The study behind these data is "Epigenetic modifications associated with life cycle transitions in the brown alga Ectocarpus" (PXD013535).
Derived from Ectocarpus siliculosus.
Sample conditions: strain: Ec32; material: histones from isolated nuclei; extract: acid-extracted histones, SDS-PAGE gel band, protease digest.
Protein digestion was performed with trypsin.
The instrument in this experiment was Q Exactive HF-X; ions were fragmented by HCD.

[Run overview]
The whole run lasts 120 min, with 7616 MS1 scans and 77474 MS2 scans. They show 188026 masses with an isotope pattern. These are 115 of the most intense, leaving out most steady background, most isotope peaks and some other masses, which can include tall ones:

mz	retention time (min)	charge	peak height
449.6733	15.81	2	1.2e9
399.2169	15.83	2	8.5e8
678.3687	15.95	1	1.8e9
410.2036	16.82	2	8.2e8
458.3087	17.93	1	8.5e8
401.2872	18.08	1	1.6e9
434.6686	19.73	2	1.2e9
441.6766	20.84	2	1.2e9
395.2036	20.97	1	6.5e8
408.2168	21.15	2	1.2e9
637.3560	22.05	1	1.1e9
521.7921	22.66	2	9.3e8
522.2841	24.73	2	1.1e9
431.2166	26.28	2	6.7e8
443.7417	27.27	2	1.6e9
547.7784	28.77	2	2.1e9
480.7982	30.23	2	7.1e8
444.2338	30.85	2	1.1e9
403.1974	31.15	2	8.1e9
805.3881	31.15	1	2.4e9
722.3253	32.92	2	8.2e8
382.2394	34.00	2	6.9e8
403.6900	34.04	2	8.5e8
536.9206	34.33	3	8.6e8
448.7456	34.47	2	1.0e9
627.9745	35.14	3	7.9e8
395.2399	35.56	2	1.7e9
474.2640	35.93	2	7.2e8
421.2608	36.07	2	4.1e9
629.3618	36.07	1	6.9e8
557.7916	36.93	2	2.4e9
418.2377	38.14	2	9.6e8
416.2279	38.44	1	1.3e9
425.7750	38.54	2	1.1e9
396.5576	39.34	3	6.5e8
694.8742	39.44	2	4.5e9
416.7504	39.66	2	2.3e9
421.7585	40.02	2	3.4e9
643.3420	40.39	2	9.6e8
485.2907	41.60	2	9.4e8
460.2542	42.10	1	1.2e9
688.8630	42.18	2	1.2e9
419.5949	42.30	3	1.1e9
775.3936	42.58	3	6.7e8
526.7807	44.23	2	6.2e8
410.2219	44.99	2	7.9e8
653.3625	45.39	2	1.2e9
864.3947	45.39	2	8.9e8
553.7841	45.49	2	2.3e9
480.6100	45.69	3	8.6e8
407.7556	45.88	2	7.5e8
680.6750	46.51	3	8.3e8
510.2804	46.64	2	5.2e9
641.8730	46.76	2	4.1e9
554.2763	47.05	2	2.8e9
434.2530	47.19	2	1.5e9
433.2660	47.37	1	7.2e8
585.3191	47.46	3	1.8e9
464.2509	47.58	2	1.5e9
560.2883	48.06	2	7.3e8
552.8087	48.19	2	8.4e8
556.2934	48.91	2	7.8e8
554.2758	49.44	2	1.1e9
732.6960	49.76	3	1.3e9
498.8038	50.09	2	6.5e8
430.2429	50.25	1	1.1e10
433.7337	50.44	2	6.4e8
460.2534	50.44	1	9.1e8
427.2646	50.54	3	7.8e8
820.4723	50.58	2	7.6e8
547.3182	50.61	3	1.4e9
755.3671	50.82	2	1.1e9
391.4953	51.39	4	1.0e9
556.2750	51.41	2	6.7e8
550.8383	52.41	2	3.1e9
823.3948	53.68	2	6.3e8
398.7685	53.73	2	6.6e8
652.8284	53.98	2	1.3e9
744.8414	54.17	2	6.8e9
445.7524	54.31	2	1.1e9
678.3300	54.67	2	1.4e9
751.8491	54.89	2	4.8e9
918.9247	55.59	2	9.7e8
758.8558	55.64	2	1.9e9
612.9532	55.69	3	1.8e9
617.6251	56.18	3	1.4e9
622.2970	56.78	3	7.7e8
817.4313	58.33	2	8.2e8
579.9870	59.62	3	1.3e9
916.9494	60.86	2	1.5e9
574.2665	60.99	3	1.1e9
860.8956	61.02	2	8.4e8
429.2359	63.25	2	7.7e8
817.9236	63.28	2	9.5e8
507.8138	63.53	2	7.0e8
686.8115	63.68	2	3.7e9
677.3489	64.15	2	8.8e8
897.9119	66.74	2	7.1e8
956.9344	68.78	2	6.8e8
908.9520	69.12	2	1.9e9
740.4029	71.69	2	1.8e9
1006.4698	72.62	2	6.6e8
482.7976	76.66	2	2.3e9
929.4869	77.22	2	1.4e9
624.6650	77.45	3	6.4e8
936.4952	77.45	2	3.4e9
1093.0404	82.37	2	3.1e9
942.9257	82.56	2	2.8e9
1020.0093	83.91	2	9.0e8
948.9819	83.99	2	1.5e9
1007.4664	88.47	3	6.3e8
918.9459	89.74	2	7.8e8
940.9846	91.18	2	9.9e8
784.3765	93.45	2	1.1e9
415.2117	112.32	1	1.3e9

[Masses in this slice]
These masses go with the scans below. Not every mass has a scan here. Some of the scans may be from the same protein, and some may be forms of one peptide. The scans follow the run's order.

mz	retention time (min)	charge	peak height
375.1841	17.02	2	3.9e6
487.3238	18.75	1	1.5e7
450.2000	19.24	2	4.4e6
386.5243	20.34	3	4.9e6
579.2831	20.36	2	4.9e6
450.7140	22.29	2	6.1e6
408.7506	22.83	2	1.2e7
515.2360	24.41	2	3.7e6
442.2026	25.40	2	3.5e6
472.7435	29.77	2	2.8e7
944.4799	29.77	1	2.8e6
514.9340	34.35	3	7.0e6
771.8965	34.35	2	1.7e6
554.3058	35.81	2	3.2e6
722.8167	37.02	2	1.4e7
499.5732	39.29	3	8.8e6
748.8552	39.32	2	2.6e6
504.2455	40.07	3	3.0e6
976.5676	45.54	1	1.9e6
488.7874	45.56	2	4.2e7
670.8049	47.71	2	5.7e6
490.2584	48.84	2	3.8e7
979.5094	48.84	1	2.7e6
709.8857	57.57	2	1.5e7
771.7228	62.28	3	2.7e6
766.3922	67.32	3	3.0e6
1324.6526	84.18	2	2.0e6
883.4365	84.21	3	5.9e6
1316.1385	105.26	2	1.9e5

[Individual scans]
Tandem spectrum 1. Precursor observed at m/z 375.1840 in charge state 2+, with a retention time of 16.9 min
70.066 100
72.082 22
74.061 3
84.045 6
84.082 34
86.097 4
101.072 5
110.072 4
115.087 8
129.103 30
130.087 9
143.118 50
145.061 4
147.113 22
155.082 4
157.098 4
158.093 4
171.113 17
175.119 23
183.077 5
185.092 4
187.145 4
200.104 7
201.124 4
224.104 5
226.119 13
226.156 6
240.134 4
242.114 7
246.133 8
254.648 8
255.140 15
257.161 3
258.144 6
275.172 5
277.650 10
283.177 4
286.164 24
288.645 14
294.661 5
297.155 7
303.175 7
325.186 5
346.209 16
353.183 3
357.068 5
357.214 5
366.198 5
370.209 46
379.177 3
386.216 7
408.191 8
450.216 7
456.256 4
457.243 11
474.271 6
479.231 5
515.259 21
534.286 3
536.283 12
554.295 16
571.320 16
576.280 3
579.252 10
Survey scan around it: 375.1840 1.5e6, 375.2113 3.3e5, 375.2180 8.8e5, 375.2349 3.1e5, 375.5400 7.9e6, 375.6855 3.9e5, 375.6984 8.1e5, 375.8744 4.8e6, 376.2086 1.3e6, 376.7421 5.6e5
Marked peaks: 175.119 = y1, 379.177 = y3, 450.216 = y4, 579.252 = y5, 171.113 = b2, 158.093 = y1-17, 386.216 = y4-64, 515.259 = y5-64, 353.183 = b4-18, 143.118 = a2, 72.082 = immonium V, 84.045 = immonium E-18
Best hit: AVEAGM[Oxidation]R
Estimated probability: 65%
From: Uncharacterized protein (Esi_0189_0025, D7FPF1), if the peptide is right

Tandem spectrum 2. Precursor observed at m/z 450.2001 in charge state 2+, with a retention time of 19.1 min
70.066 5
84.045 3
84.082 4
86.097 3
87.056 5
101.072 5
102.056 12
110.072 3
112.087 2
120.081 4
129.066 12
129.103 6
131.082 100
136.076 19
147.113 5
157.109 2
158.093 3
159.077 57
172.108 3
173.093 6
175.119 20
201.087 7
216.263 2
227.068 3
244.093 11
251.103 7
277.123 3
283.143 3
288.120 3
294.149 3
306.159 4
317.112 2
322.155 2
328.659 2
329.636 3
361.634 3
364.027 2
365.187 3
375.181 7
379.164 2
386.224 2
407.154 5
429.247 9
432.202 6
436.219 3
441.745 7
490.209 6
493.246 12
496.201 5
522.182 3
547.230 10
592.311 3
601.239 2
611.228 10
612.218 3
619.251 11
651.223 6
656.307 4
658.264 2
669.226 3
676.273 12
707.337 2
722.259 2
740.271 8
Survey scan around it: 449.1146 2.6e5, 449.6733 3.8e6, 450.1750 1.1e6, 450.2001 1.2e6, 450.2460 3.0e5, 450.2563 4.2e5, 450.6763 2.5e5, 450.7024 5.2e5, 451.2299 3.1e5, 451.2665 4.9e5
Marked peaks: 147.113 = y1, 294.149 = y2, 365.187 = y3, 436.219 = y4, 493.246 = y5, 656.307 = y6, 328.659 = y6^2, 129.066 = b2, 244.093 = b3, 407.154 = b4, 129.103 = y1-18, 277.123 = y2-17, 429.247 = y5-64, 592.311 = y6-64, 707.337 = y7-64, 101.072 = a2, 379.164 = a4, 84.082 = immonium K-17, 136.076 = immonium Y
Best hit: AGDYGAAM[Oxidation]K
Estimated probability: 99%
From: Uncharacterized protein (Esi_0189_0025, D7FPF1)

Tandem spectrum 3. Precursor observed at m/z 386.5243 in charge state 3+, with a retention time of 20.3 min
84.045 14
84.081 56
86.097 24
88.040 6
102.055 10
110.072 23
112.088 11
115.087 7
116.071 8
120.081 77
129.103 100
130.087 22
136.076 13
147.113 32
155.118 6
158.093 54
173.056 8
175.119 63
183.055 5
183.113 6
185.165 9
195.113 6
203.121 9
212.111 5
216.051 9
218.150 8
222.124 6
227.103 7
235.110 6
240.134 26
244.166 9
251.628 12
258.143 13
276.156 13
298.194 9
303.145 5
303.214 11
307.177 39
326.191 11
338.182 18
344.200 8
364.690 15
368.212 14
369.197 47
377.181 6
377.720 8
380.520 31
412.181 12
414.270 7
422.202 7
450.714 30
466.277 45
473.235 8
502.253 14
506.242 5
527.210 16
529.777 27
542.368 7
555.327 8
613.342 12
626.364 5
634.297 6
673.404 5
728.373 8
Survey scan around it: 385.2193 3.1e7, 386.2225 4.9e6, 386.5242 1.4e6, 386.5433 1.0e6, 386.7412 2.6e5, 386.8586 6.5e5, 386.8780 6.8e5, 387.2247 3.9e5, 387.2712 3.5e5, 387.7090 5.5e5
Marked peaks: 147.113 = y1, 303.214 = y2, 466.277 = y3, 613.342 = y4, 307.177 = y4^2, 728.373 = y5, 364.690 = y5^2, 422.202 = y6^2, 450.714 = y7^2, 258.143 = b2, 129.103 = y1-18, 130.087 = y1-17, 240.134 = b2-18, 412.181 = b4-18, 527.210 = b5-18, 102.055 = a1, 380.520 = precursor-18^3, 84.045 = immonium E-18, 84.081 = immonium K-17, 88.040 = immonium D, 112.088 = immonium R-17, 120.081 = immonium F, 136.076 = immonium Y
Best hit: EKGDDFYRK
Estimated probability: 99%
From: Uncharacterized protein (Esi_0189_0025, D7FPF1)

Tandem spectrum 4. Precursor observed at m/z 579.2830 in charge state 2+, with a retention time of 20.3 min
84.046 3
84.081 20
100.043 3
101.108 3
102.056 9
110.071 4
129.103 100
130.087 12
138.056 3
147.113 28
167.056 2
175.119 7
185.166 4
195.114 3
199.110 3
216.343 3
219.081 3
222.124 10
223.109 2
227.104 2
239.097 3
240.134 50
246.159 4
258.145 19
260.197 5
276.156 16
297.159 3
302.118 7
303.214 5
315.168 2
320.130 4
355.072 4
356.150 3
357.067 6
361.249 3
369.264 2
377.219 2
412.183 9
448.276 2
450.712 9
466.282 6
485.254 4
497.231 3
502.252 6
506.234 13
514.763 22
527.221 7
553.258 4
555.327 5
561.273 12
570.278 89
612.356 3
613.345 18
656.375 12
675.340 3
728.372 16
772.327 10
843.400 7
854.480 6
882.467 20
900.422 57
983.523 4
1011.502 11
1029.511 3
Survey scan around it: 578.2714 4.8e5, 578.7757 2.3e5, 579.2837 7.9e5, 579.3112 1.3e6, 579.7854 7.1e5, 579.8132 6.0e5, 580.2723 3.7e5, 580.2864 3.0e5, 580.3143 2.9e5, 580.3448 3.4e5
Same neutral mass as scan 3, in a different charge state and at about the same time. Recurring here: scan 3's b2, y1, y2, y3, y4, y5 and y7^2.
Marked peaks: 147.113 = y1, 303.214 = y2, 466.282 = y3, 613.345 = y4, 728.372 = y5, 843.400 = y6, 900.422 = y7, 450.712 = y7^2, 514.763 = y8^2, 258.145 = b2, 315.168 = b3, 506.234 = b8^2, 129.103 = y1-18, 130.087 = y1-17, 1011.502 = y8-17, 240.134 = b2-18, 297.159 = b3-18, 412.183 = b4-18, 497.231 = b8-18^2, 102.056 = a1, 570.278 = precursor-18^2, 84.046 = immonium E-18, 84.081 = immonium K-17, 101.108 = immonium K
Best hit: EKGDDFYRK
Estimated probability: 99%
From: Uncharacterized protein (Esi_0189_0025, D7FPF1)

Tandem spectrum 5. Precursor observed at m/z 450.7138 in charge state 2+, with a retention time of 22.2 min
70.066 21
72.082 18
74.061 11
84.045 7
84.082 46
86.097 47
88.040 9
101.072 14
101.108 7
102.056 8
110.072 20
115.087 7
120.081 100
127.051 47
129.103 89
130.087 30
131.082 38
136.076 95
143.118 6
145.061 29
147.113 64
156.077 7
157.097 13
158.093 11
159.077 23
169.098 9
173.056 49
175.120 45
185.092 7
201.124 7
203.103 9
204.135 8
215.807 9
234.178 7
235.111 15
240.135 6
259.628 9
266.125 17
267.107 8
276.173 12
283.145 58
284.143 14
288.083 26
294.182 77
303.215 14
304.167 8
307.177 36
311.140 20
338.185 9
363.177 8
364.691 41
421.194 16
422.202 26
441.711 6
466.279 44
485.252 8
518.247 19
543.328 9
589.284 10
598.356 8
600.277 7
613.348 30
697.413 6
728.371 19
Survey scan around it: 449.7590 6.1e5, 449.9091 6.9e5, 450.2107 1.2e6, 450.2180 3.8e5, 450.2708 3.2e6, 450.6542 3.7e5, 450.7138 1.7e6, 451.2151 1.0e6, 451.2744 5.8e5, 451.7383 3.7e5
Against scan 3, this peptide measures about 257.14 Da lighter. Shared peaks include scan 3's y1, y2, y3, y4, y4^2, y5, y5^2 and y6^2.
Marked peaks: 147.113 = y1, 303.215 = y2, 466.279 = y3, 613.348 = y4, 307.177 = y4^2, 728.371 = y5, 364.691 = y5^2, 422.202 = y6^2, 173.056 = b2, 288.083 = b3, 129.103 = y1-18, 130.087 = y1-17, 145.061 = a2, 441.711 = precursor-18^2, 283.145 = int(FY-28), 311.140 = int(FY), 84.082 = immonium K-17, 88.040 = immonium D, 101.108 = immonium K, 120.081 = immonium F, 136.076 = immonium Y
Best hit: GDDFYRK
Estimated probability: 95%
From: Uncharacterized protein (Esi_0189_0025, D7FPF1)

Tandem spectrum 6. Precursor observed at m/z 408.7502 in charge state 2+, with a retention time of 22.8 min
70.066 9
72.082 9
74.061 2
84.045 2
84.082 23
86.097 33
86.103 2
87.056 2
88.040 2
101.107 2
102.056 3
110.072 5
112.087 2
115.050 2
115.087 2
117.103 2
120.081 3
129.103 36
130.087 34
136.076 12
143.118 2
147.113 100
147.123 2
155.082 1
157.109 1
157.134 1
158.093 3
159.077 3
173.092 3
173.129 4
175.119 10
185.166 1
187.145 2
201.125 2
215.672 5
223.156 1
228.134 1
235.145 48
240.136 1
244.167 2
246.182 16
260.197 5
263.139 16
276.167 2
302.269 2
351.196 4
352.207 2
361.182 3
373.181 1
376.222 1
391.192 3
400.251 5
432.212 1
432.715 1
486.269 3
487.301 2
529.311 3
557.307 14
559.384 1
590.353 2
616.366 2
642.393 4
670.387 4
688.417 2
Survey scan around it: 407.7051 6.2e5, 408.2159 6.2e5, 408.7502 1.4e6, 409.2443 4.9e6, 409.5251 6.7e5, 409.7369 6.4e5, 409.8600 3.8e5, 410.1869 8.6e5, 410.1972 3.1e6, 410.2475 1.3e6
Marked peaks: 147.113 = y1, 260.197 = y2, 373.181 = b3, 486.269 = b4, 557.307 = b5, 670.387 = b6, 129.103 = y1-18, 130.087 = y1-17, 529.311 = a5, 642.393 = a6, 84.045 = immonium E-18, 84.082 = immonium K-17, 86.097 = immonium L/I, 101.107 = immonium K, 102.056 = immonium E, 112.087 = immonium R-17
Best hit: RSELAIK
Estimated probability: 45%
From: Uncharacterized protein (Esi_0189_0025, D7FPF1), if the peptide is right

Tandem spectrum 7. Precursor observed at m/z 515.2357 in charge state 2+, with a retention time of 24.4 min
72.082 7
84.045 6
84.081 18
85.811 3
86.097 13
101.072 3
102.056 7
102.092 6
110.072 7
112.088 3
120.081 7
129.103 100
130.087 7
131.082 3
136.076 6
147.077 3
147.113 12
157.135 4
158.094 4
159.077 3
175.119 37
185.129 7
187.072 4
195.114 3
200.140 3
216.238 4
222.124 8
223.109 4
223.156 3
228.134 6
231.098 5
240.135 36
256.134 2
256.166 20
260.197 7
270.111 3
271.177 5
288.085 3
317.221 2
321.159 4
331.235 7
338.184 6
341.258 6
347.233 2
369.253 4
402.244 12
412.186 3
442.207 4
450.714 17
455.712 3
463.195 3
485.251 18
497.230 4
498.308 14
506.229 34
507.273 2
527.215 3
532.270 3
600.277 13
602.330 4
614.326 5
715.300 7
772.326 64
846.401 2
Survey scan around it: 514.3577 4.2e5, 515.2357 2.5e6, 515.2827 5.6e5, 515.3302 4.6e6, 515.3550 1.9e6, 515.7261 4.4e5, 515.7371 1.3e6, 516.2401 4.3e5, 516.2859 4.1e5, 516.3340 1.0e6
Relative to scan 3, this peptide measures about 128.09 Da lighter. Moved by the same mass: that scan's y2 to 175.119 (y1 here), y3 to 338.184 (y2 here), y4 to 485.251 (y3 here), y5 to 600.277 (y4 here).
Marked peaks: 175.119 = y1, 338.184 = y2, 485.251 = y3, 600.277 = y4, 715.300 = y5, 772.326 = y6, 450.714 = y7^2, 158.094 = y1-17, 321.159 = y2-17, 240.135 = b2-18, 412.186 = b4-18, 527.215 = b5-18, 102.056 = a1, 506.229 = precursor-18^2, 288.085 = int(GDD), 84.045 = immonium E-18, 84.081 = immonium K-17, 112.088 = immonium R-17, 120.081 = immonium F, 136.076 = immonium Y
Best hit: EKGDDFYR
Estimated probability: 99%
From: Uncharacterized protein (Esi_0189_0025, D7FPF1)

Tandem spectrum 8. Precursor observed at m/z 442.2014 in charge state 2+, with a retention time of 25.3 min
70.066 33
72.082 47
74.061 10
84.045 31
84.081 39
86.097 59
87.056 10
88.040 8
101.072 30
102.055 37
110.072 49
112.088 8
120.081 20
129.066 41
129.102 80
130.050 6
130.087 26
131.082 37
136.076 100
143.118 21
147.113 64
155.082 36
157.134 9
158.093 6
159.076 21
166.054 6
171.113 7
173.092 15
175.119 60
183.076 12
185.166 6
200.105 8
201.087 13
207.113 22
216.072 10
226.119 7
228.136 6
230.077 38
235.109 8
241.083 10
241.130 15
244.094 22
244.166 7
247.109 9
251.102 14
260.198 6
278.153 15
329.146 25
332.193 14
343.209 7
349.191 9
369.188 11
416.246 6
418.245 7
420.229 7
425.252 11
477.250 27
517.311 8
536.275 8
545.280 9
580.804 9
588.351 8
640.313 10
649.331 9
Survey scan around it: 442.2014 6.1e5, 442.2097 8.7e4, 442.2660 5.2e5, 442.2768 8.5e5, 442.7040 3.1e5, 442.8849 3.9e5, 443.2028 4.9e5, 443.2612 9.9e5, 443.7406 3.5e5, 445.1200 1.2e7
Compared with scan 2, this peptide measures about 16.00 Da lighter. Shared peaks include that scan's b2, b3 and y1. Shifted by that mass: that scan's y2 to 278.153, y3 to 349.191, y4 to 420.229, y5 to 477.250, y6 to 640.313.
Marked peaks: 147.113 = y1, 278.153 = y2, 349.191 = y3, 420.229 = y4, 477.250 = y5, 640.313 = y6, 129.066 = b2, 244.094 = b3, 129.102 = y1-18, 130.087 = y1-17, 101.072 = a2, 200.105 = int(GAA), 84.081 = immonium K-17, 88.040 = immonium D, 136.076 = immonium Y
Best hit: AGDYGAAMK
Estimated probability: 99%
From: Uncharacterized protein (Esi_0189_0025, D7FPF1)

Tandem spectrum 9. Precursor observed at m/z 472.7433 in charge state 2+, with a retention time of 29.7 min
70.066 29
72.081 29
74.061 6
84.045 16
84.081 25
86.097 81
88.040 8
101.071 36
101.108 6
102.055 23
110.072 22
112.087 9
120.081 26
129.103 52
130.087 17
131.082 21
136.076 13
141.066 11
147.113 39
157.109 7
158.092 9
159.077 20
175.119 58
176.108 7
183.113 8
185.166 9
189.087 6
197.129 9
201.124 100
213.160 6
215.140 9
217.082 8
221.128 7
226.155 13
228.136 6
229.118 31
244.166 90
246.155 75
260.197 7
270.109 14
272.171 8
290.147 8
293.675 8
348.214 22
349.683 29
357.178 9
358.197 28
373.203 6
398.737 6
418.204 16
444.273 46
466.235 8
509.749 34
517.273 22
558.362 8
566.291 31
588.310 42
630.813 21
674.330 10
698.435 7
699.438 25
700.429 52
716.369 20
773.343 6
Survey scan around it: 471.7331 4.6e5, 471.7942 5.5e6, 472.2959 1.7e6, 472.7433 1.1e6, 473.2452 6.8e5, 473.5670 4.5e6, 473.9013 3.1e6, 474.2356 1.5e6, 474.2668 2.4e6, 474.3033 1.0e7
Marked peaks: 175.119 = y1, 290.147 = y2, 418.204 = y3, 517.273 = y4, 588.310 = y5, 716.369 = y6, 229.118 = b2, 357.178 = b3, 157.109 = y1-18, 158.092 = y1-17, 349.683 = y6-18^2, 88.040 = a1, 201.124 = a2, 72.081 = immonium V, 84.045 = immonium Q-17, 86.097 = immonium L/I, 101.071 = immonium Q, 112.087 = immonium R-17
Best hit: DLQAVQDR
Estimated probability: 99%
From: Uncharacterized protein (Esi_0189_0025, D7FPF1)

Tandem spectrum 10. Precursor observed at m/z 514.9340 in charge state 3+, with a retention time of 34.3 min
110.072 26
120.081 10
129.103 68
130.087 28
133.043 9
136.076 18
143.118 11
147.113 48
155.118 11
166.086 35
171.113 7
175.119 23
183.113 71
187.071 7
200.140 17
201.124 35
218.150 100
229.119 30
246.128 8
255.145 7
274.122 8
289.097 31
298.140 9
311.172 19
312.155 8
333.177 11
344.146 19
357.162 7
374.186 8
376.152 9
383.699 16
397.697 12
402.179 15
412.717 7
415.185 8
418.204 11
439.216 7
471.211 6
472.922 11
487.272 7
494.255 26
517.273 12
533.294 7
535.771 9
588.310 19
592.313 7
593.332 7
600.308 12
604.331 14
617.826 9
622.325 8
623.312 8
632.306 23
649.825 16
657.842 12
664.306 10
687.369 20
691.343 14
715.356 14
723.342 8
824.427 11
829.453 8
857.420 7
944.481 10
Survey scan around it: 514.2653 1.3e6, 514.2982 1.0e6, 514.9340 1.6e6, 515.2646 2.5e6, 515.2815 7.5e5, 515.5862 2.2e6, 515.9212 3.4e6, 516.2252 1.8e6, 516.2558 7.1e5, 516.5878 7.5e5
Relative to scan 9, the neutral mass is about 598.31 Da heavier. Recurring here: that scan's y1, y3, y4 and y5.
Marked peaks: 175.119 = y1, 418.204 = y3, 517.273 = y4, 588.310 = y5, 829.453 = y7, 944.481 = y8, 622.325 = y11^2, 657.842 = y12^2, 715.356 = y13^2, 229.119 = b2, 201.124 = a2
Best hit: LDAGNKDLQAVQDR
Estimated probability: 99%
From: Uncharacterized protein (Esi_0189_0025, D7FPF1)

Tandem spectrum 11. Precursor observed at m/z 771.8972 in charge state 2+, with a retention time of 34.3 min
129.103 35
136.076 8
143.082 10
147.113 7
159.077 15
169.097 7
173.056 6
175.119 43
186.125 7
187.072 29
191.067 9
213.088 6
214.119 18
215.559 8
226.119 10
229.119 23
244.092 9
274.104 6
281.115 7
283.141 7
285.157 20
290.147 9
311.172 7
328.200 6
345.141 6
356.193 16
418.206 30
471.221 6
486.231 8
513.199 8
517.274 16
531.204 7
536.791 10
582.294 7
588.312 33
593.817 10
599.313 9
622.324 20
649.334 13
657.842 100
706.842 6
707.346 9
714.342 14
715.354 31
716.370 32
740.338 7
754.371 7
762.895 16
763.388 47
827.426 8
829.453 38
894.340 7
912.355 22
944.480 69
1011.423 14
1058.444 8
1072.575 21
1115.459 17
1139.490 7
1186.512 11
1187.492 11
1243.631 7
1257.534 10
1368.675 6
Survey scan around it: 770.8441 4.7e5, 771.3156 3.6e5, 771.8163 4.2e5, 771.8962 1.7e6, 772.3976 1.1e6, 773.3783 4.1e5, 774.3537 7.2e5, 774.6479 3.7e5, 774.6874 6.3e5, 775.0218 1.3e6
The same neutral mass as scan 10, in a different charge state and at about the same time. The peaks in common include that scan's y3, y4, y5, y7, y8, y11^2, y12^2 and y13^2.
Marked peaks: 175.119 = y1, 290.147 = y2, 418.206 = y3, 517.274 = y4, 588.312 = y5, 716.370 = y6, 829.453 = y7, 944.480 = y8, 1072.575 = y9, 536.791 = y9^2, 593.817 = y10^2, 1243.631 = y11, 622.324 = y11^2, 657.842 = y12^2, 715.354 = y13^2, 229.119 = b2, 471.221 = b5, 599.313 = b6, 714.342 = b7, 827.426 = b8, 1368.675 = b13, 649.334 = y12-17^2, 706.842 = y13-17^2, 582.294 = b6-17, 762.895 = precursor-18^2, 763.388 = precursor-17^2, 159.077 = int(DA-28), 187.072 = int(DA), 244.092 = int(QD), 707.346 = y13-17^2 isotope
Best hit: LDAGNKDLQAVQDR
Estimated probability: 99%
From: Uncharacterized protein (Esi_0189_0025, D7FPF1)

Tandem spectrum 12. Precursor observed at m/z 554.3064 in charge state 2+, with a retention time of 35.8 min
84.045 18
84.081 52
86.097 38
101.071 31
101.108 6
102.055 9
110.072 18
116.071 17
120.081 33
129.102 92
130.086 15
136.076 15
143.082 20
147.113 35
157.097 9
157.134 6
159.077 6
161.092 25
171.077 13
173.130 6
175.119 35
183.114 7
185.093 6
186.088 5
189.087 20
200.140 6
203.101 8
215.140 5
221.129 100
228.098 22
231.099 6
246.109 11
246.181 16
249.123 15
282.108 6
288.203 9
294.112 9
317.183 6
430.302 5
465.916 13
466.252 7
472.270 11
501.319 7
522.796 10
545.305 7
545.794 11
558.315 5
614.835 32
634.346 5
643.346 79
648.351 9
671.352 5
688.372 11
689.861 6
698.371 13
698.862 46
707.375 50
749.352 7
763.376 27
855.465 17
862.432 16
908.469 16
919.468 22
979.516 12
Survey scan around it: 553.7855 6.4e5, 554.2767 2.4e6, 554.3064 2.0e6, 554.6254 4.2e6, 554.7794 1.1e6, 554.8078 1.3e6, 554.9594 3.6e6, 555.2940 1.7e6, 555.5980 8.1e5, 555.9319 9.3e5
Marked peaks: 147.113 = y1, 246.181 = y2, 430.302 = y4, 908.469 = y8, 979.516 = y9, 200.140 = b2, 749.352 = b7, 862.432 = b8, 129.102 = y1-18, 130.086 = y1-17, 183.114 = b2-17, 101.108 = a1, 545.305 = precursor-18^2, 545.794 = precursor-17^2, 84.045 = immonium E-18, 84.081 = immonium K-17, 86.097 = immonium L/I, 102.055 = immonium E, 120.081 = immonium F
Best hit: KASFEDAIVK
Estimated probability: 99%
From: Uncharacterized protein (Esi_0189_0025, D7FPF1)
Probably co-isolated: STGVDM[Oxidation]NVLR (2+, m/z 554.28): 175.119 = y1, 189.087 = b2, 246.109 = b3, 288.203 = y2, 648.351 = y5, 763.376 = y6, 919.468 = y8

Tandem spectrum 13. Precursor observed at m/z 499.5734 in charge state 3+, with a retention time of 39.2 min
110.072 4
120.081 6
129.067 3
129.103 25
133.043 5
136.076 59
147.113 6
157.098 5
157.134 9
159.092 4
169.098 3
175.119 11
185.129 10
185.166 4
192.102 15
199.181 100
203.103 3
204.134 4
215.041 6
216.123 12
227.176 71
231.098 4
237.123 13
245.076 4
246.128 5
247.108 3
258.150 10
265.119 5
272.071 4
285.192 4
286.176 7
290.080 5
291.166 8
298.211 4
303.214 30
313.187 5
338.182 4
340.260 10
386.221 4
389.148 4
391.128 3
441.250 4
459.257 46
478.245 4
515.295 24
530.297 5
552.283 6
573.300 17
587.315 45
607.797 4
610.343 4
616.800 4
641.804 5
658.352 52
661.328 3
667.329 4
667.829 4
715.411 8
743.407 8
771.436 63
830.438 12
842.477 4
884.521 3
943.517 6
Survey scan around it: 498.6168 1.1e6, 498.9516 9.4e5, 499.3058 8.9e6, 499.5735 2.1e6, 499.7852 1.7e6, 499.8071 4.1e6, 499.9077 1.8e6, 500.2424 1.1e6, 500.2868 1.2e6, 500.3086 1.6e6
Marked peaks: 175.119 = y1, 303.214 = y2, 515.295 = y4, 258.150 = y4^2, 715.411 = y6, 830.438 = y7, 943.517 = y8, 552.283 = y9^2, 616.800 = y10^2, 667.329 = y11^2, 265.119 = b2, 607.797 = y10-18^2, 247.108 = b2-18, 237.123 = a2, 389.148 = int(C[Carbamidomethyl]LD), 391.128 = int(TEC[Carbamidomethyl]), 133.043 = immonium C(cam), 136.076 = immonium Y, 667.829 = y11^2 isotope
Best hit: YTEC[Carbamidomethyl]LDSLPDKR
Estimated probability: 99%
From: Uncharacterized protein (Esi_0189_0025, D7FPF1)
Probably co-isolated: IIIAGAPASGK (2+, m/z 499.31): 147.113 = y1, 204.134 = y2, 227.176 = b2, 291.166 = y3, 340.260 = b3, 459.257 = y5, 530.297 = y6, 587.315 = y7, 658.352 = y8, 771.436 = y9, 884.521 = y10

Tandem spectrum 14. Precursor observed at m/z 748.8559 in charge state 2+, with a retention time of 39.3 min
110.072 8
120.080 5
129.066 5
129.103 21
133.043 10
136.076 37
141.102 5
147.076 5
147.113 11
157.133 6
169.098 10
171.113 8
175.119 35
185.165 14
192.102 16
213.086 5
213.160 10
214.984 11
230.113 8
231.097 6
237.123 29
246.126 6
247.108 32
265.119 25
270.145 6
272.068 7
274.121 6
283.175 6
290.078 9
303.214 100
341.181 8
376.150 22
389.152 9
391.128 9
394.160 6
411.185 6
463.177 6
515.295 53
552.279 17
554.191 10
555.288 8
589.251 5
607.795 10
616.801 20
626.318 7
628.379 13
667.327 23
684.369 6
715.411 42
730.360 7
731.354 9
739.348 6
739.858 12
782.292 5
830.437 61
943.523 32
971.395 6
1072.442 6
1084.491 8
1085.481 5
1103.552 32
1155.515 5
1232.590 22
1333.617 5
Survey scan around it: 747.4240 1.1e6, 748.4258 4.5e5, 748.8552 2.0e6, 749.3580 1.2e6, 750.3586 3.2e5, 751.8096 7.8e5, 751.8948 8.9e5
The same neutral mass as scan 13, at another charge and at about the same time. The peaks in common include scan 13's y2, y4, y6, y7, y8, y9^2, y10^2 and y11^2.
Marked peaks: 175.119 = y1, 303.214 = y2, 515.295 = y4, 628.379 = y5, 715.411 = y6, 830.437 = y7, 943.523 = y8, 1103.552 = y9, 552.279 = y9^2, 1232.590 = y10, 616.801 = y10^2, 667.327 = y11^2, 265.119 = b2, 394.160 = b3, 554.191 = b4, 607.795 = y10-18^2, 247.108 = b2-18, 376.150 = b3-18, 237.123 = a2, 739.858 = precursor-18^2, 213.086 = int(PD), 231.097 = int(TE), 246.126 = int(C[Carbamidomethyl]L-28), 272.068 = int(EC[Carbamidomethyl]-18), 274.121 = int(C[Carbamidomethyl]L), 290.078 = int(EC[Carbamidomethyl]), 341.181 = int(PDK), 389.152 = int(C[Carbamidomethyl]LD), 391.128 = int(TEC[Carbamidomethyl]), 133.043 = immonium C(cam), 136.076 = immonium Y
Best hit: YTEC[Carbamidomethyl]LDSLPDKR
Estimated probability: 99%
From: Uncharacterized protein (Esi_0189_0025, D7FPF1)

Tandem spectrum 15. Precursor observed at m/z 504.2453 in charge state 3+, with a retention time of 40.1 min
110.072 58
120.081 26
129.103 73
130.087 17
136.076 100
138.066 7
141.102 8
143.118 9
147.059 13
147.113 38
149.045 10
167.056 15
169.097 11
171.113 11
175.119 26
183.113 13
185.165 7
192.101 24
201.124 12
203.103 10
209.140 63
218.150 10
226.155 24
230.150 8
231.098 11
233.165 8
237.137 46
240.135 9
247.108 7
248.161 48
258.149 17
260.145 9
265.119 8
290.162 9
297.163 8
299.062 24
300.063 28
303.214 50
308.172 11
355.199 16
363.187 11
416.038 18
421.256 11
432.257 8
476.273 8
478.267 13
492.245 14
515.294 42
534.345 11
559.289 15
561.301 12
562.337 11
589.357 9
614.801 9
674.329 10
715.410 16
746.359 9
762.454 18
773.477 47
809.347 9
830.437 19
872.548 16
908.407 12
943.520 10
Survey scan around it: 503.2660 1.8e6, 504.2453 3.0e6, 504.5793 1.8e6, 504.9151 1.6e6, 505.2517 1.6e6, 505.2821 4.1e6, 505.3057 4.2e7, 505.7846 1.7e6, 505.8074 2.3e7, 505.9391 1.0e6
Compared with scan 13, this peptide measures about 14.02 Da heavier. The peaks in common include scan 13's b2, y1, y2, y4, y4^2, y6, y7 and y8. Moved by the same mass, divided by the ion's charge: that scan's y9^2 to 559.289, y11^2 to 674.329.
Marked peaks: 175.119 = y1, 303.214 = y2, 515.294 = y4, 258.149 = y4^2, 715.410 = y6, 830.437 = y7, 943.520 = y8, 559.289 = y9^2, 674.329 = y11^2, 265.119 = b2, 614.801 = y10-18^2, 247.108 = b2-18, 136.076 = immonium Y
Best hit: YTEC[Propionamide]LDSLPDKR
Estimated probability: 90%
From: Uncharacterized protein (Esi_0189_0025, D7FPF1)

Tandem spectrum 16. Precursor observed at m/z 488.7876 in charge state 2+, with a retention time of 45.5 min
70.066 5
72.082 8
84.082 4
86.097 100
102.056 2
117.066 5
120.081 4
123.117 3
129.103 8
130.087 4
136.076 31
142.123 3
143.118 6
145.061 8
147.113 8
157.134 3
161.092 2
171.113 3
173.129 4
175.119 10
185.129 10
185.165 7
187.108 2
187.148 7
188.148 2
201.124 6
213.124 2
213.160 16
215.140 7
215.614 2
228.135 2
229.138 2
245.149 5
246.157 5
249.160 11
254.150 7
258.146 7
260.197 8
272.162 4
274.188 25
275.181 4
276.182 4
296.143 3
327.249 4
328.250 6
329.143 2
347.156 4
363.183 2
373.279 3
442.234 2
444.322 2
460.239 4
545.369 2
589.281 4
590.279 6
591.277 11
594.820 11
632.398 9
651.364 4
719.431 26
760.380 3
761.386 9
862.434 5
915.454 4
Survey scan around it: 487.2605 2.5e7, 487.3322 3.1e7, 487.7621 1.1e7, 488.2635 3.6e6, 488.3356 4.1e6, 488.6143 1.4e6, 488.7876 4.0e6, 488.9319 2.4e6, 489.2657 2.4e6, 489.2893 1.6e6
Marked peaks: 147.113 = y1, 260.197 = y2, 373.279 = y3, 444.322 = y4, 545.369 = y5, 632.398 = y6, 719.431 = y7, 145.061 = b2, 258.146 = b3, 129.103 = y1-18, 130.087 = y1-17, 117.066 = a2, 347.156 = int(SSTA), 84.082 = immonium K-17, 86.097 = immonium L/I
Best hit: SGLSSTALLK
Estimated probability: 99%
From: Uncharacterized protein (Esi_0189_0025, D7FPF1)

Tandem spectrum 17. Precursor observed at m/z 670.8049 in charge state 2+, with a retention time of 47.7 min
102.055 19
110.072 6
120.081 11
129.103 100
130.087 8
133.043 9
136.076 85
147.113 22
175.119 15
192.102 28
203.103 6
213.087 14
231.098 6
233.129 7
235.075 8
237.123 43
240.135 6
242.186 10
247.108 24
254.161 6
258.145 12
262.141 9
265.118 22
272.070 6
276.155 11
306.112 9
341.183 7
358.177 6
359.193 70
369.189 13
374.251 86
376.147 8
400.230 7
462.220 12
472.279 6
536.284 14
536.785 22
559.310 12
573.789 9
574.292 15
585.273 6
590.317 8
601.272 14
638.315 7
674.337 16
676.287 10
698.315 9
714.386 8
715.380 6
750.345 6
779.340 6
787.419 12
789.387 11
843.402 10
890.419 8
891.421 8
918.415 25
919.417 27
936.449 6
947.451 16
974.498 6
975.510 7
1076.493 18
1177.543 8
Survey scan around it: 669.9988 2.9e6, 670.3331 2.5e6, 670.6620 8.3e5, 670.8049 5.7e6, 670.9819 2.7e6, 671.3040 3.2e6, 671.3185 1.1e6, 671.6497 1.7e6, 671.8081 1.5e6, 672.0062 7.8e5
Compared with scan 14, the neutral mass is about 156.10 Da lighter. Shared peaks include scan 14's b2. Shifted by that mass: scan 14's y2 to 147.113 (y1 here), y4 to 359.193 (y3 here), y5 to 472.279 (y4 here), y6 to 559.310 (y5 here), y7 to 674.337 (y6 here).
Marked peaks: 147.113 = y1, 262.141 = y2, 359.193 = y3, 472.279 = y4, 559.310 = y5, 674.337 = y6, 787.419 = y7, 947.451 = y8, 1076.493 = y9, 1177.543 = y10, 265.118 = b2, 129.103 = y1-18, 130.087 = y1-17, 341.183 = y3-18, 247.108 = b2-18, 376.147 = b3-18, 237.123 = a2, 102.055 = immonium E, 133.043 = immonium C(cam), 136.076 = immonium Y
Best hit: YTEC[Carbamidomethyl]LDSLPDK
Estimated probability: 99%
From: Uncharacterized protein (Esi_0189_0025, D7FPF1)

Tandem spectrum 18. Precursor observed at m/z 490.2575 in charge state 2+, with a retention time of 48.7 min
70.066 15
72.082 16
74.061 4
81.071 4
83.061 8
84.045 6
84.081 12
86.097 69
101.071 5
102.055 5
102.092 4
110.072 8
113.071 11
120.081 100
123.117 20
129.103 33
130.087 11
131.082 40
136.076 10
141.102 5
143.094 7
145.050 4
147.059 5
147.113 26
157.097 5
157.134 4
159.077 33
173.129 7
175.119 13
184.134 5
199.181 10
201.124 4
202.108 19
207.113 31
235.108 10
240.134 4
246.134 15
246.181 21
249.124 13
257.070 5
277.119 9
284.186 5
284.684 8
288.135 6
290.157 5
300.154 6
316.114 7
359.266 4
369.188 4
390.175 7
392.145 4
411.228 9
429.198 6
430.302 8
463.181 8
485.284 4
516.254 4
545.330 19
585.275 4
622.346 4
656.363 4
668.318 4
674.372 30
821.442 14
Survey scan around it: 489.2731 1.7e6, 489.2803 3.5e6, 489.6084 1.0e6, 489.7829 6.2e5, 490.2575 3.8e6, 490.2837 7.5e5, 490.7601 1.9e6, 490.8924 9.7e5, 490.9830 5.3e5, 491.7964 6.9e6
Against scan 12, this peptide measures about 128.10 Da lighter. Recurring here: scan 12's y1, y2 and y4.
Marked peaks: 147.113 = y1, 246.181 = y2, 359.266 = y3, 430.302 = y4, 545.330 = y5, 674.372 = y6, 821.442 = y7, 411.228 = y7^2, 159.077 = b2, 129.103 = y1-18, 130.087 = y1-17, 656.363 = y6-18, 288.135 = b3-18, 131.082 = a2, 207.113 = int(SF-28), 235.108 = int(SF), 249.124 = int(FE-28), 277.119 = int(FE), 300.154 = int(DAI), 316.114 = int(EDA), 392.145 = int(FED), 429.198 = int(EDAI), 463.181 = int(FEDA), 72.082 = immonium V, 84.045 = immonium E-18, 84.081 = immonium K-17, 86.097 = immonium L/I, 102.055 = immonium E, 120.081 = immonium F
Best hit: ASFEDAIVK
Estimated probability: 99%
From: Uncharacterized protein (Esi_0189_0025, D7FPF1)

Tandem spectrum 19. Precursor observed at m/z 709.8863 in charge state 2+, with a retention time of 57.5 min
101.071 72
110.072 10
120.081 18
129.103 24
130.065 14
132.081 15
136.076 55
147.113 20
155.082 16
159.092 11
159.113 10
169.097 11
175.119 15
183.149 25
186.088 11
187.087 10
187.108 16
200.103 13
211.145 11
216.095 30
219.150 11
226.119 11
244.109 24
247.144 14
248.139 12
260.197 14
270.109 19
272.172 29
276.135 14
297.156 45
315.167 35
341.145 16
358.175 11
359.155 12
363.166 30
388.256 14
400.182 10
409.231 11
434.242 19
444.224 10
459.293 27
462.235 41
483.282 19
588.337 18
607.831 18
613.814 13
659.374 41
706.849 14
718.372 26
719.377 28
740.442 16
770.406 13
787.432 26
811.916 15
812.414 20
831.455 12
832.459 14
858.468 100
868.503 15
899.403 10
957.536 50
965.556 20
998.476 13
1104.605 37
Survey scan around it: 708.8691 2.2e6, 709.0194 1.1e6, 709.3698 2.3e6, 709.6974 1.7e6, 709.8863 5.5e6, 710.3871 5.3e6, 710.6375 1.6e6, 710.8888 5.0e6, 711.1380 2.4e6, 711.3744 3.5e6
Marked peaks: 147.113 = y1, 260.197 = y2, 388.256 = y3, 459.293 = y4, 588.337 = y5, 659.374 = y6, 787.432 = y7, 858.468 = y8, 957.536 = y9, 1104.605 = y10, 187.108 = b2, 315.167 = b3, 462.235 = b4, 129.103 = y1-18, 770.406 = y7-17, 607.831 = y11-18^2, 169.097 = b2-18, 297.156 = b3-18, 444.224 = b4-18, 159.113 = a2, 434.242 = a4, 200.103 = int(AQ), 219.150 = int(FV-28), 247.144 = int(FV), 248.139 = int(QF-28), 276.135 = int(QF), 363.166 = int(SQF), 400.182 = int(AQAE), 101.071 = immonium Q, 120.081 = immonium F
Best hit: VSQFVAQAEAQLK
Estimated probability: 99%
From: Uncharacterized protein (Esi_0189_0025, D7FPF1)

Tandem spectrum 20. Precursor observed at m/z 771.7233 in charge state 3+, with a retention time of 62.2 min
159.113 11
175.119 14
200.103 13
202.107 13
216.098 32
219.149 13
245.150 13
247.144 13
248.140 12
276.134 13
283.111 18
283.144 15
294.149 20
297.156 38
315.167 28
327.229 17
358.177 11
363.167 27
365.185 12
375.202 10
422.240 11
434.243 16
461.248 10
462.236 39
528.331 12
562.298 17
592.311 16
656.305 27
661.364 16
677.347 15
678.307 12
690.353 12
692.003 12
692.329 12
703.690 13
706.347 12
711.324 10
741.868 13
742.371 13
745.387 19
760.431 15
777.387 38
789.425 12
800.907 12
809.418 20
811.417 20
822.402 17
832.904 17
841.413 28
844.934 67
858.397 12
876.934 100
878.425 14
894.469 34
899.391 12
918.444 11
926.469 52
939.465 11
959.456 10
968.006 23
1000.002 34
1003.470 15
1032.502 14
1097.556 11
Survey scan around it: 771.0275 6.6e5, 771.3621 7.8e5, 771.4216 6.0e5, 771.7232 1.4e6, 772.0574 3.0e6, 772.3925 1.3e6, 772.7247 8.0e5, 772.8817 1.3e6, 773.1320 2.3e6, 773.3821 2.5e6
Against scan 2, the neutral mass is about 1413.76 Da heavier. Recurring here: that scan's y2, y3 and y6.
Marked peaks: 294.149 = y2, 365.185 = y3, 656.305 = y6, 899.391 = y9, 677.347 = y13^2, 741.868 = y14^2, 777.387 = y15^2, 841.413 = y16^2, 876.934 = y17^2, 926.469 = y18^2, 1000.002 = y19^2, 315.167 = b3, 462.236 = b4, 939.465 = b18^2, 592.311 = y6-64, 745.387 = y15-64^2, 809.418 = y16-64^2, 832.904 = y16-17^2, 844.934 = y17-64^2, 894.469 = y18-64^2, 968.006 = y19-64^2, 297.156 = b3-18, 159.113 = a2, 434.243 = a4, 200.103 = int(GAA), 363.167 = int(SQF), 375.202 = int(QFV), 742.371 = y14^2 isotope
Best hit: VSQFVAQAEAQLK[Methyl]AGDYGAAM[Oxidation]K
Estimated probability: 80%
From: Uncharacterized protein (Esi_0189_0025, D7FPF1), if the peptide is right

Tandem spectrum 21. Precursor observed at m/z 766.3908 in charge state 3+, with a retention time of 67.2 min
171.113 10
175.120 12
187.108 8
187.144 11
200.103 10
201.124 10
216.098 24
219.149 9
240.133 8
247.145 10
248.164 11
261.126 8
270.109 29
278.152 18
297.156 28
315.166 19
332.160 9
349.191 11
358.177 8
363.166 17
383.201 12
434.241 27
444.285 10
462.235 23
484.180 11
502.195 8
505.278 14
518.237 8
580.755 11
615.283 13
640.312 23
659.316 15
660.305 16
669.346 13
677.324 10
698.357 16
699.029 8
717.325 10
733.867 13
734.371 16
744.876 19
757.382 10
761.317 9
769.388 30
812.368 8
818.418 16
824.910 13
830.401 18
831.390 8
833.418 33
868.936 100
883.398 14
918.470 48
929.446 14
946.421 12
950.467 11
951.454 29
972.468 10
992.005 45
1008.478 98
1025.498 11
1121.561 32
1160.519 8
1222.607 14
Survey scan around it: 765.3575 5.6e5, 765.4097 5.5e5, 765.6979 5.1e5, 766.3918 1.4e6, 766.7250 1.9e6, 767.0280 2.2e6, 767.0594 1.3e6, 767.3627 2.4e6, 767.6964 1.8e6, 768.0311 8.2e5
Against scan 19, the neutral mass is about 878.39 Da heavier. Shared peaks include scan 19's b2, b3 and b4.
Marked peaks: 278.152 = y2, 349.191 = y3, 640.312 = y6, 812.368 = y8, 883.398 = y9, 669.346 = y13^2, 733.867 = y14^2, 769.388 = y15^2, 833.418 = y16^2, 868.936 = y17^2, 918.470 = y18^2, 992.005 = y19^2, 187.108 = b2, 315.166 = b3, 462.235 = b4, 261.126 = y2-17, 332.160 = y3-17, 1008.478 = y10-17, 1121.561 = y11-17, 824.910 = y16-17^2, 297.156 = b3-18, 434.241 = a4, 171.113 = int(VA), 200.103 = int(AQ), 216.098 = int(SQ), 219.149 = int(FV-28), 247.145 = int(FV), 363.166 = int(SQF), 734.371 = y14^2 isotope
Best hit: VSQFVAQAEAQLK[Methyl]AGDYGAAMK
Estimated probability: 90%
From: Uncharacterized protein (Esi_0189_0025, D7FPF1)

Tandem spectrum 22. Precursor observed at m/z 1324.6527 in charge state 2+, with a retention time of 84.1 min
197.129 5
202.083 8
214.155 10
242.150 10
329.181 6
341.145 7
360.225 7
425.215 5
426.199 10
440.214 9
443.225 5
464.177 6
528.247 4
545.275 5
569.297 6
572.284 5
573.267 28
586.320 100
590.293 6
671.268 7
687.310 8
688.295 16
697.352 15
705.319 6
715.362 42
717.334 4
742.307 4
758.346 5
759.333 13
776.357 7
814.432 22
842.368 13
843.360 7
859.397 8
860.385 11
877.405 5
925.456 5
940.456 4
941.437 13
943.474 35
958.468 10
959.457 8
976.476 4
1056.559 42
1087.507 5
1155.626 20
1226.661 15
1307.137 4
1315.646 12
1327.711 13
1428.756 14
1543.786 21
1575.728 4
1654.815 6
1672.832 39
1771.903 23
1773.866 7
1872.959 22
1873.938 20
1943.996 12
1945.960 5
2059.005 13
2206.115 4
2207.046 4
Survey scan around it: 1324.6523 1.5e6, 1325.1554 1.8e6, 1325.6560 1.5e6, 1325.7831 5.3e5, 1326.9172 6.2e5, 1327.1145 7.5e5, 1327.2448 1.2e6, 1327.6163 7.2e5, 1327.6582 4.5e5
Marked peaks: 360.225 = y3, 586.320 = y5, 715.362 = y6, 814.432 = y7, 943.474 = y8, 1056.559 = y9, 1155.626 = y10, 1226.661 = y11, 1327.711 = y12, 1428.756 = y13, 1543.786 = y14, 1672.832 = y15, 1771.903 = y16, 1872.959 = y17, 1943.996 = y18, 2059.005 = y19, 242.150 = b2, 329.181 = b3, 443.225 = b4, 590.293 = b5, 705.319 = b6, 776.357 = b7, 877.405 = b8, 976.476 = b9, 569.297 = y5-17, 697.352 = y6-18, 925.456 = y8-18, 1654.815 = y15-18, 425.215 = b4-18, 426.199 = b4-17, 572.284 = b5-18, 573.267 = b5-17, 687.310 = b6-18, 688.295 = b6-17, 758.346 = b7-18, 759.333 = b7-17, 859.397 = b8-18, 860.385 = b8-17, 958.468 = b9-18, 959.457 = b9-17, 1087.507 = b10-18, 1575.728 = b15-17, 214.155 = a2, 1315.646 = precursor-18^2, 202.083 = int(SN), 341.145 = int(PEN), 440.214 = int(PENV), 464.177 = int(SNFD)
Best hit: QLSNFDATVEDTTAVLEVEPENVK
Estimated probability: 99%
From: Uncharacterized protein (Esi_0189_0025, D7FPF1)

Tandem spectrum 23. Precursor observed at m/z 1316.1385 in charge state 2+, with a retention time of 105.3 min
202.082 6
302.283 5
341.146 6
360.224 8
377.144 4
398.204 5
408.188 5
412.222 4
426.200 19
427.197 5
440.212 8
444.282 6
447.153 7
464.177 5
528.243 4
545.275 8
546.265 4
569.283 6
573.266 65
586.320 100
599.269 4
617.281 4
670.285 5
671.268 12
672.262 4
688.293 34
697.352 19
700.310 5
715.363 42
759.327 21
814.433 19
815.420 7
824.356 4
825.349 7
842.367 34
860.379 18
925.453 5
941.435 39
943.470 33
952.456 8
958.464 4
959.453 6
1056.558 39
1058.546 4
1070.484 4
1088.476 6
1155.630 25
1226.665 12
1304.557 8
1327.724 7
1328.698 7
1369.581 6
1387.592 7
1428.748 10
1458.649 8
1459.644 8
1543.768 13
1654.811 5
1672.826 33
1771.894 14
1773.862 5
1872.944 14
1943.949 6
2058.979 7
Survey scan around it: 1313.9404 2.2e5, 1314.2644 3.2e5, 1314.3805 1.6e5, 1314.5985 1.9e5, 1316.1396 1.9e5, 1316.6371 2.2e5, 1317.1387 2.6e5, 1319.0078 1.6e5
Compared with scan 22, this peptide measures about 17.03 Da lighter. The peaks in common include scan 22's y11, y12, y13, y14, y15, y16, y17 and y19. Moved by the same mass: scan 22's b4 to 426.200, b5 to 573.266, b6 to 688.293, b7 to 759.327, b8 to 860.379.
Marked peaks: 360.224 = y3, 586.320 = y5, 715.363 = y6, 814.433 = y7, 943.470 = y8, 1056.558 = y9, 1155.630 = y10, 1226.665 = y11, 1327.724 = y12, 1428.748 = y13, 1543.768 = y14, 1672.826 = y15, 1771.894 = y16, 1872.944 = y17, 1943.949 = y18, 2058.979 = y19, 426.200 = b4, 573.266 = b5, 688.293 = b6, 759.327 = b7, 860.379 = b8, 959.453 = b9, 1088.476 = b10, 1304.557 = b12, 569.283 = y5-17, 697.352 = y6-18, 925.453 = y8-18, 1654.811 = y15-18, 408.188 = b4-18, 670.285 = b6-18, 671.268 = b6-17, 842.367 = b8-18, 941.435 = b9-18, 1070.484 = b10-18, 1387.592 = b13-18, 1458.649 = b14-18, 1459.644 = b14-17, 398.204 = a4, 545.275 = a5, 202.082 = int(SN), 341.146 = int(PEN), 377.144 = int(NFD), 440.212 = int(PENV), 464.177 = int(SNFD)
Best hit: [Gln->pyro-Glu]-QLSNFDATVEDTTAVLEVEPENVK
Estimated probability: 99%
From: Uncharacterized protein (Esi_0189_0025, D7FPF1)

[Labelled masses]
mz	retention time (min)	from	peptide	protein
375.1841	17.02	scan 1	AVEAGM[Oxidation]R (uncertain)	Uncharacterized protein (D7FPF1), if the peptide is right
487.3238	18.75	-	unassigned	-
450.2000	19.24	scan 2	AGDYGAAM[Oxidation]K	Uncharacterized protein (D7FPF1)
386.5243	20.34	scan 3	EKGDDFYRK	Uncharacterized protein (D7FPF1)
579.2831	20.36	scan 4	EKGDDFYRK	Uncharacterized protein (D7FPF1)
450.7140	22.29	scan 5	GDDFYRK	Uncharacterized protein (D7FPF1)
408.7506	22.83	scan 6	RSELAIK (only a guess)	Uncharacterized protein (D7FPF1), if the peptide is right
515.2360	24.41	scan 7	EKGDDFYR	Uncharacterized protein (D7FPF1)
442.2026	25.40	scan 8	AGDYGAAMK	Uncharacterized protein (D7FPF1)
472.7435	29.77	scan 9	DLQAVQDR	Uncharacterized protein (D7FPF1)
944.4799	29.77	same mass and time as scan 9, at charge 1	DLQAVQDR	Uncharacterized protein (D7FPF1)
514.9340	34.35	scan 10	LDAGNKDLQAVQDR	Uncharacterized protein (D7FPF1)
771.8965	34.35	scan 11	LDAGNKDLQAVQDR	Uncharacterized protein (D7FPF1)
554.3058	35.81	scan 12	KASFEDAIVK	Uncharacterized protein (D7FPF1)
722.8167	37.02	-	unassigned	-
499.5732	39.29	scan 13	YTEC[Carbamidomethyl]LDSLPDKR	Uncharacterized protein (D7FPF1)
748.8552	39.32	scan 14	YTEC[Carbamidomethyl]LDSLPDKR	Uncharacterized protein (D7FPF1)
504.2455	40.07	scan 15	YTEC[Propionamide]LDSLPDKR	Uncharacterized protein (D7FPF1)
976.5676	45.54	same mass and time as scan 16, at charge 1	SGLSSTALLK	Uncharacterized protein (D7FPF1)
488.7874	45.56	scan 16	SGLSSTALLK	Uncharacterized protein (D7FPF1)
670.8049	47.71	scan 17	YTEC[Carbamidomethyl]LDSLPDK	Uncharacterized protein (D7FPF1)
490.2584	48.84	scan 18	ASFEDAIVK	Uncharacterized protein (D7FPF1)
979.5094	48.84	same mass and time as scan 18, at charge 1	ASFEDAIVK	Uncharacterized protein (D7FPF1)
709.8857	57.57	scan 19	VSQFVAQAEAQLK	Uncharacterized protein (D7FPF1)
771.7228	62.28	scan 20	VSQFVAQAEAQLK[Methyl]AGDYGAAM[Oxidation]K (uncertain)	Uncharacterized protein (D7FPF1), if the peptide is right
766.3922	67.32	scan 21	VSQFVAQAEAQLK[Methyl]AGDYGAAMK	Uncharacterized protein (D7FPF1)
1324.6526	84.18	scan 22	QLSNFDATVEDTTAVLEVEPENVK	Uncharacterized protein (D7FPF1)
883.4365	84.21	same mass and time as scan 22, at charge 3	QLSNFDATVEDTTAVLEVEPENVK	Uncharacterized protein (D7FPF1)
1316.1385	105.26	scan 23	[Gln->pyro-Glu]-QLSNFDATVEDTTAVLEVEPENVK	Uncharacterized protein (D7FPF1)

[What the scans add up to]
- Scans 2, 3, 4, 5, 7, 8, 9, 10, 11, 12, 13, 14, 15, 16, 17, 18, 19, 21, 22 and 23: 14 peptides of Uncharacterized protein (Esi_0189_0025, D7FPF1). These scans cover residues 126-147, 155-168, 182-221 and 238-261 of its 312 residues. Scans 1, 6 and 20 may belong here too.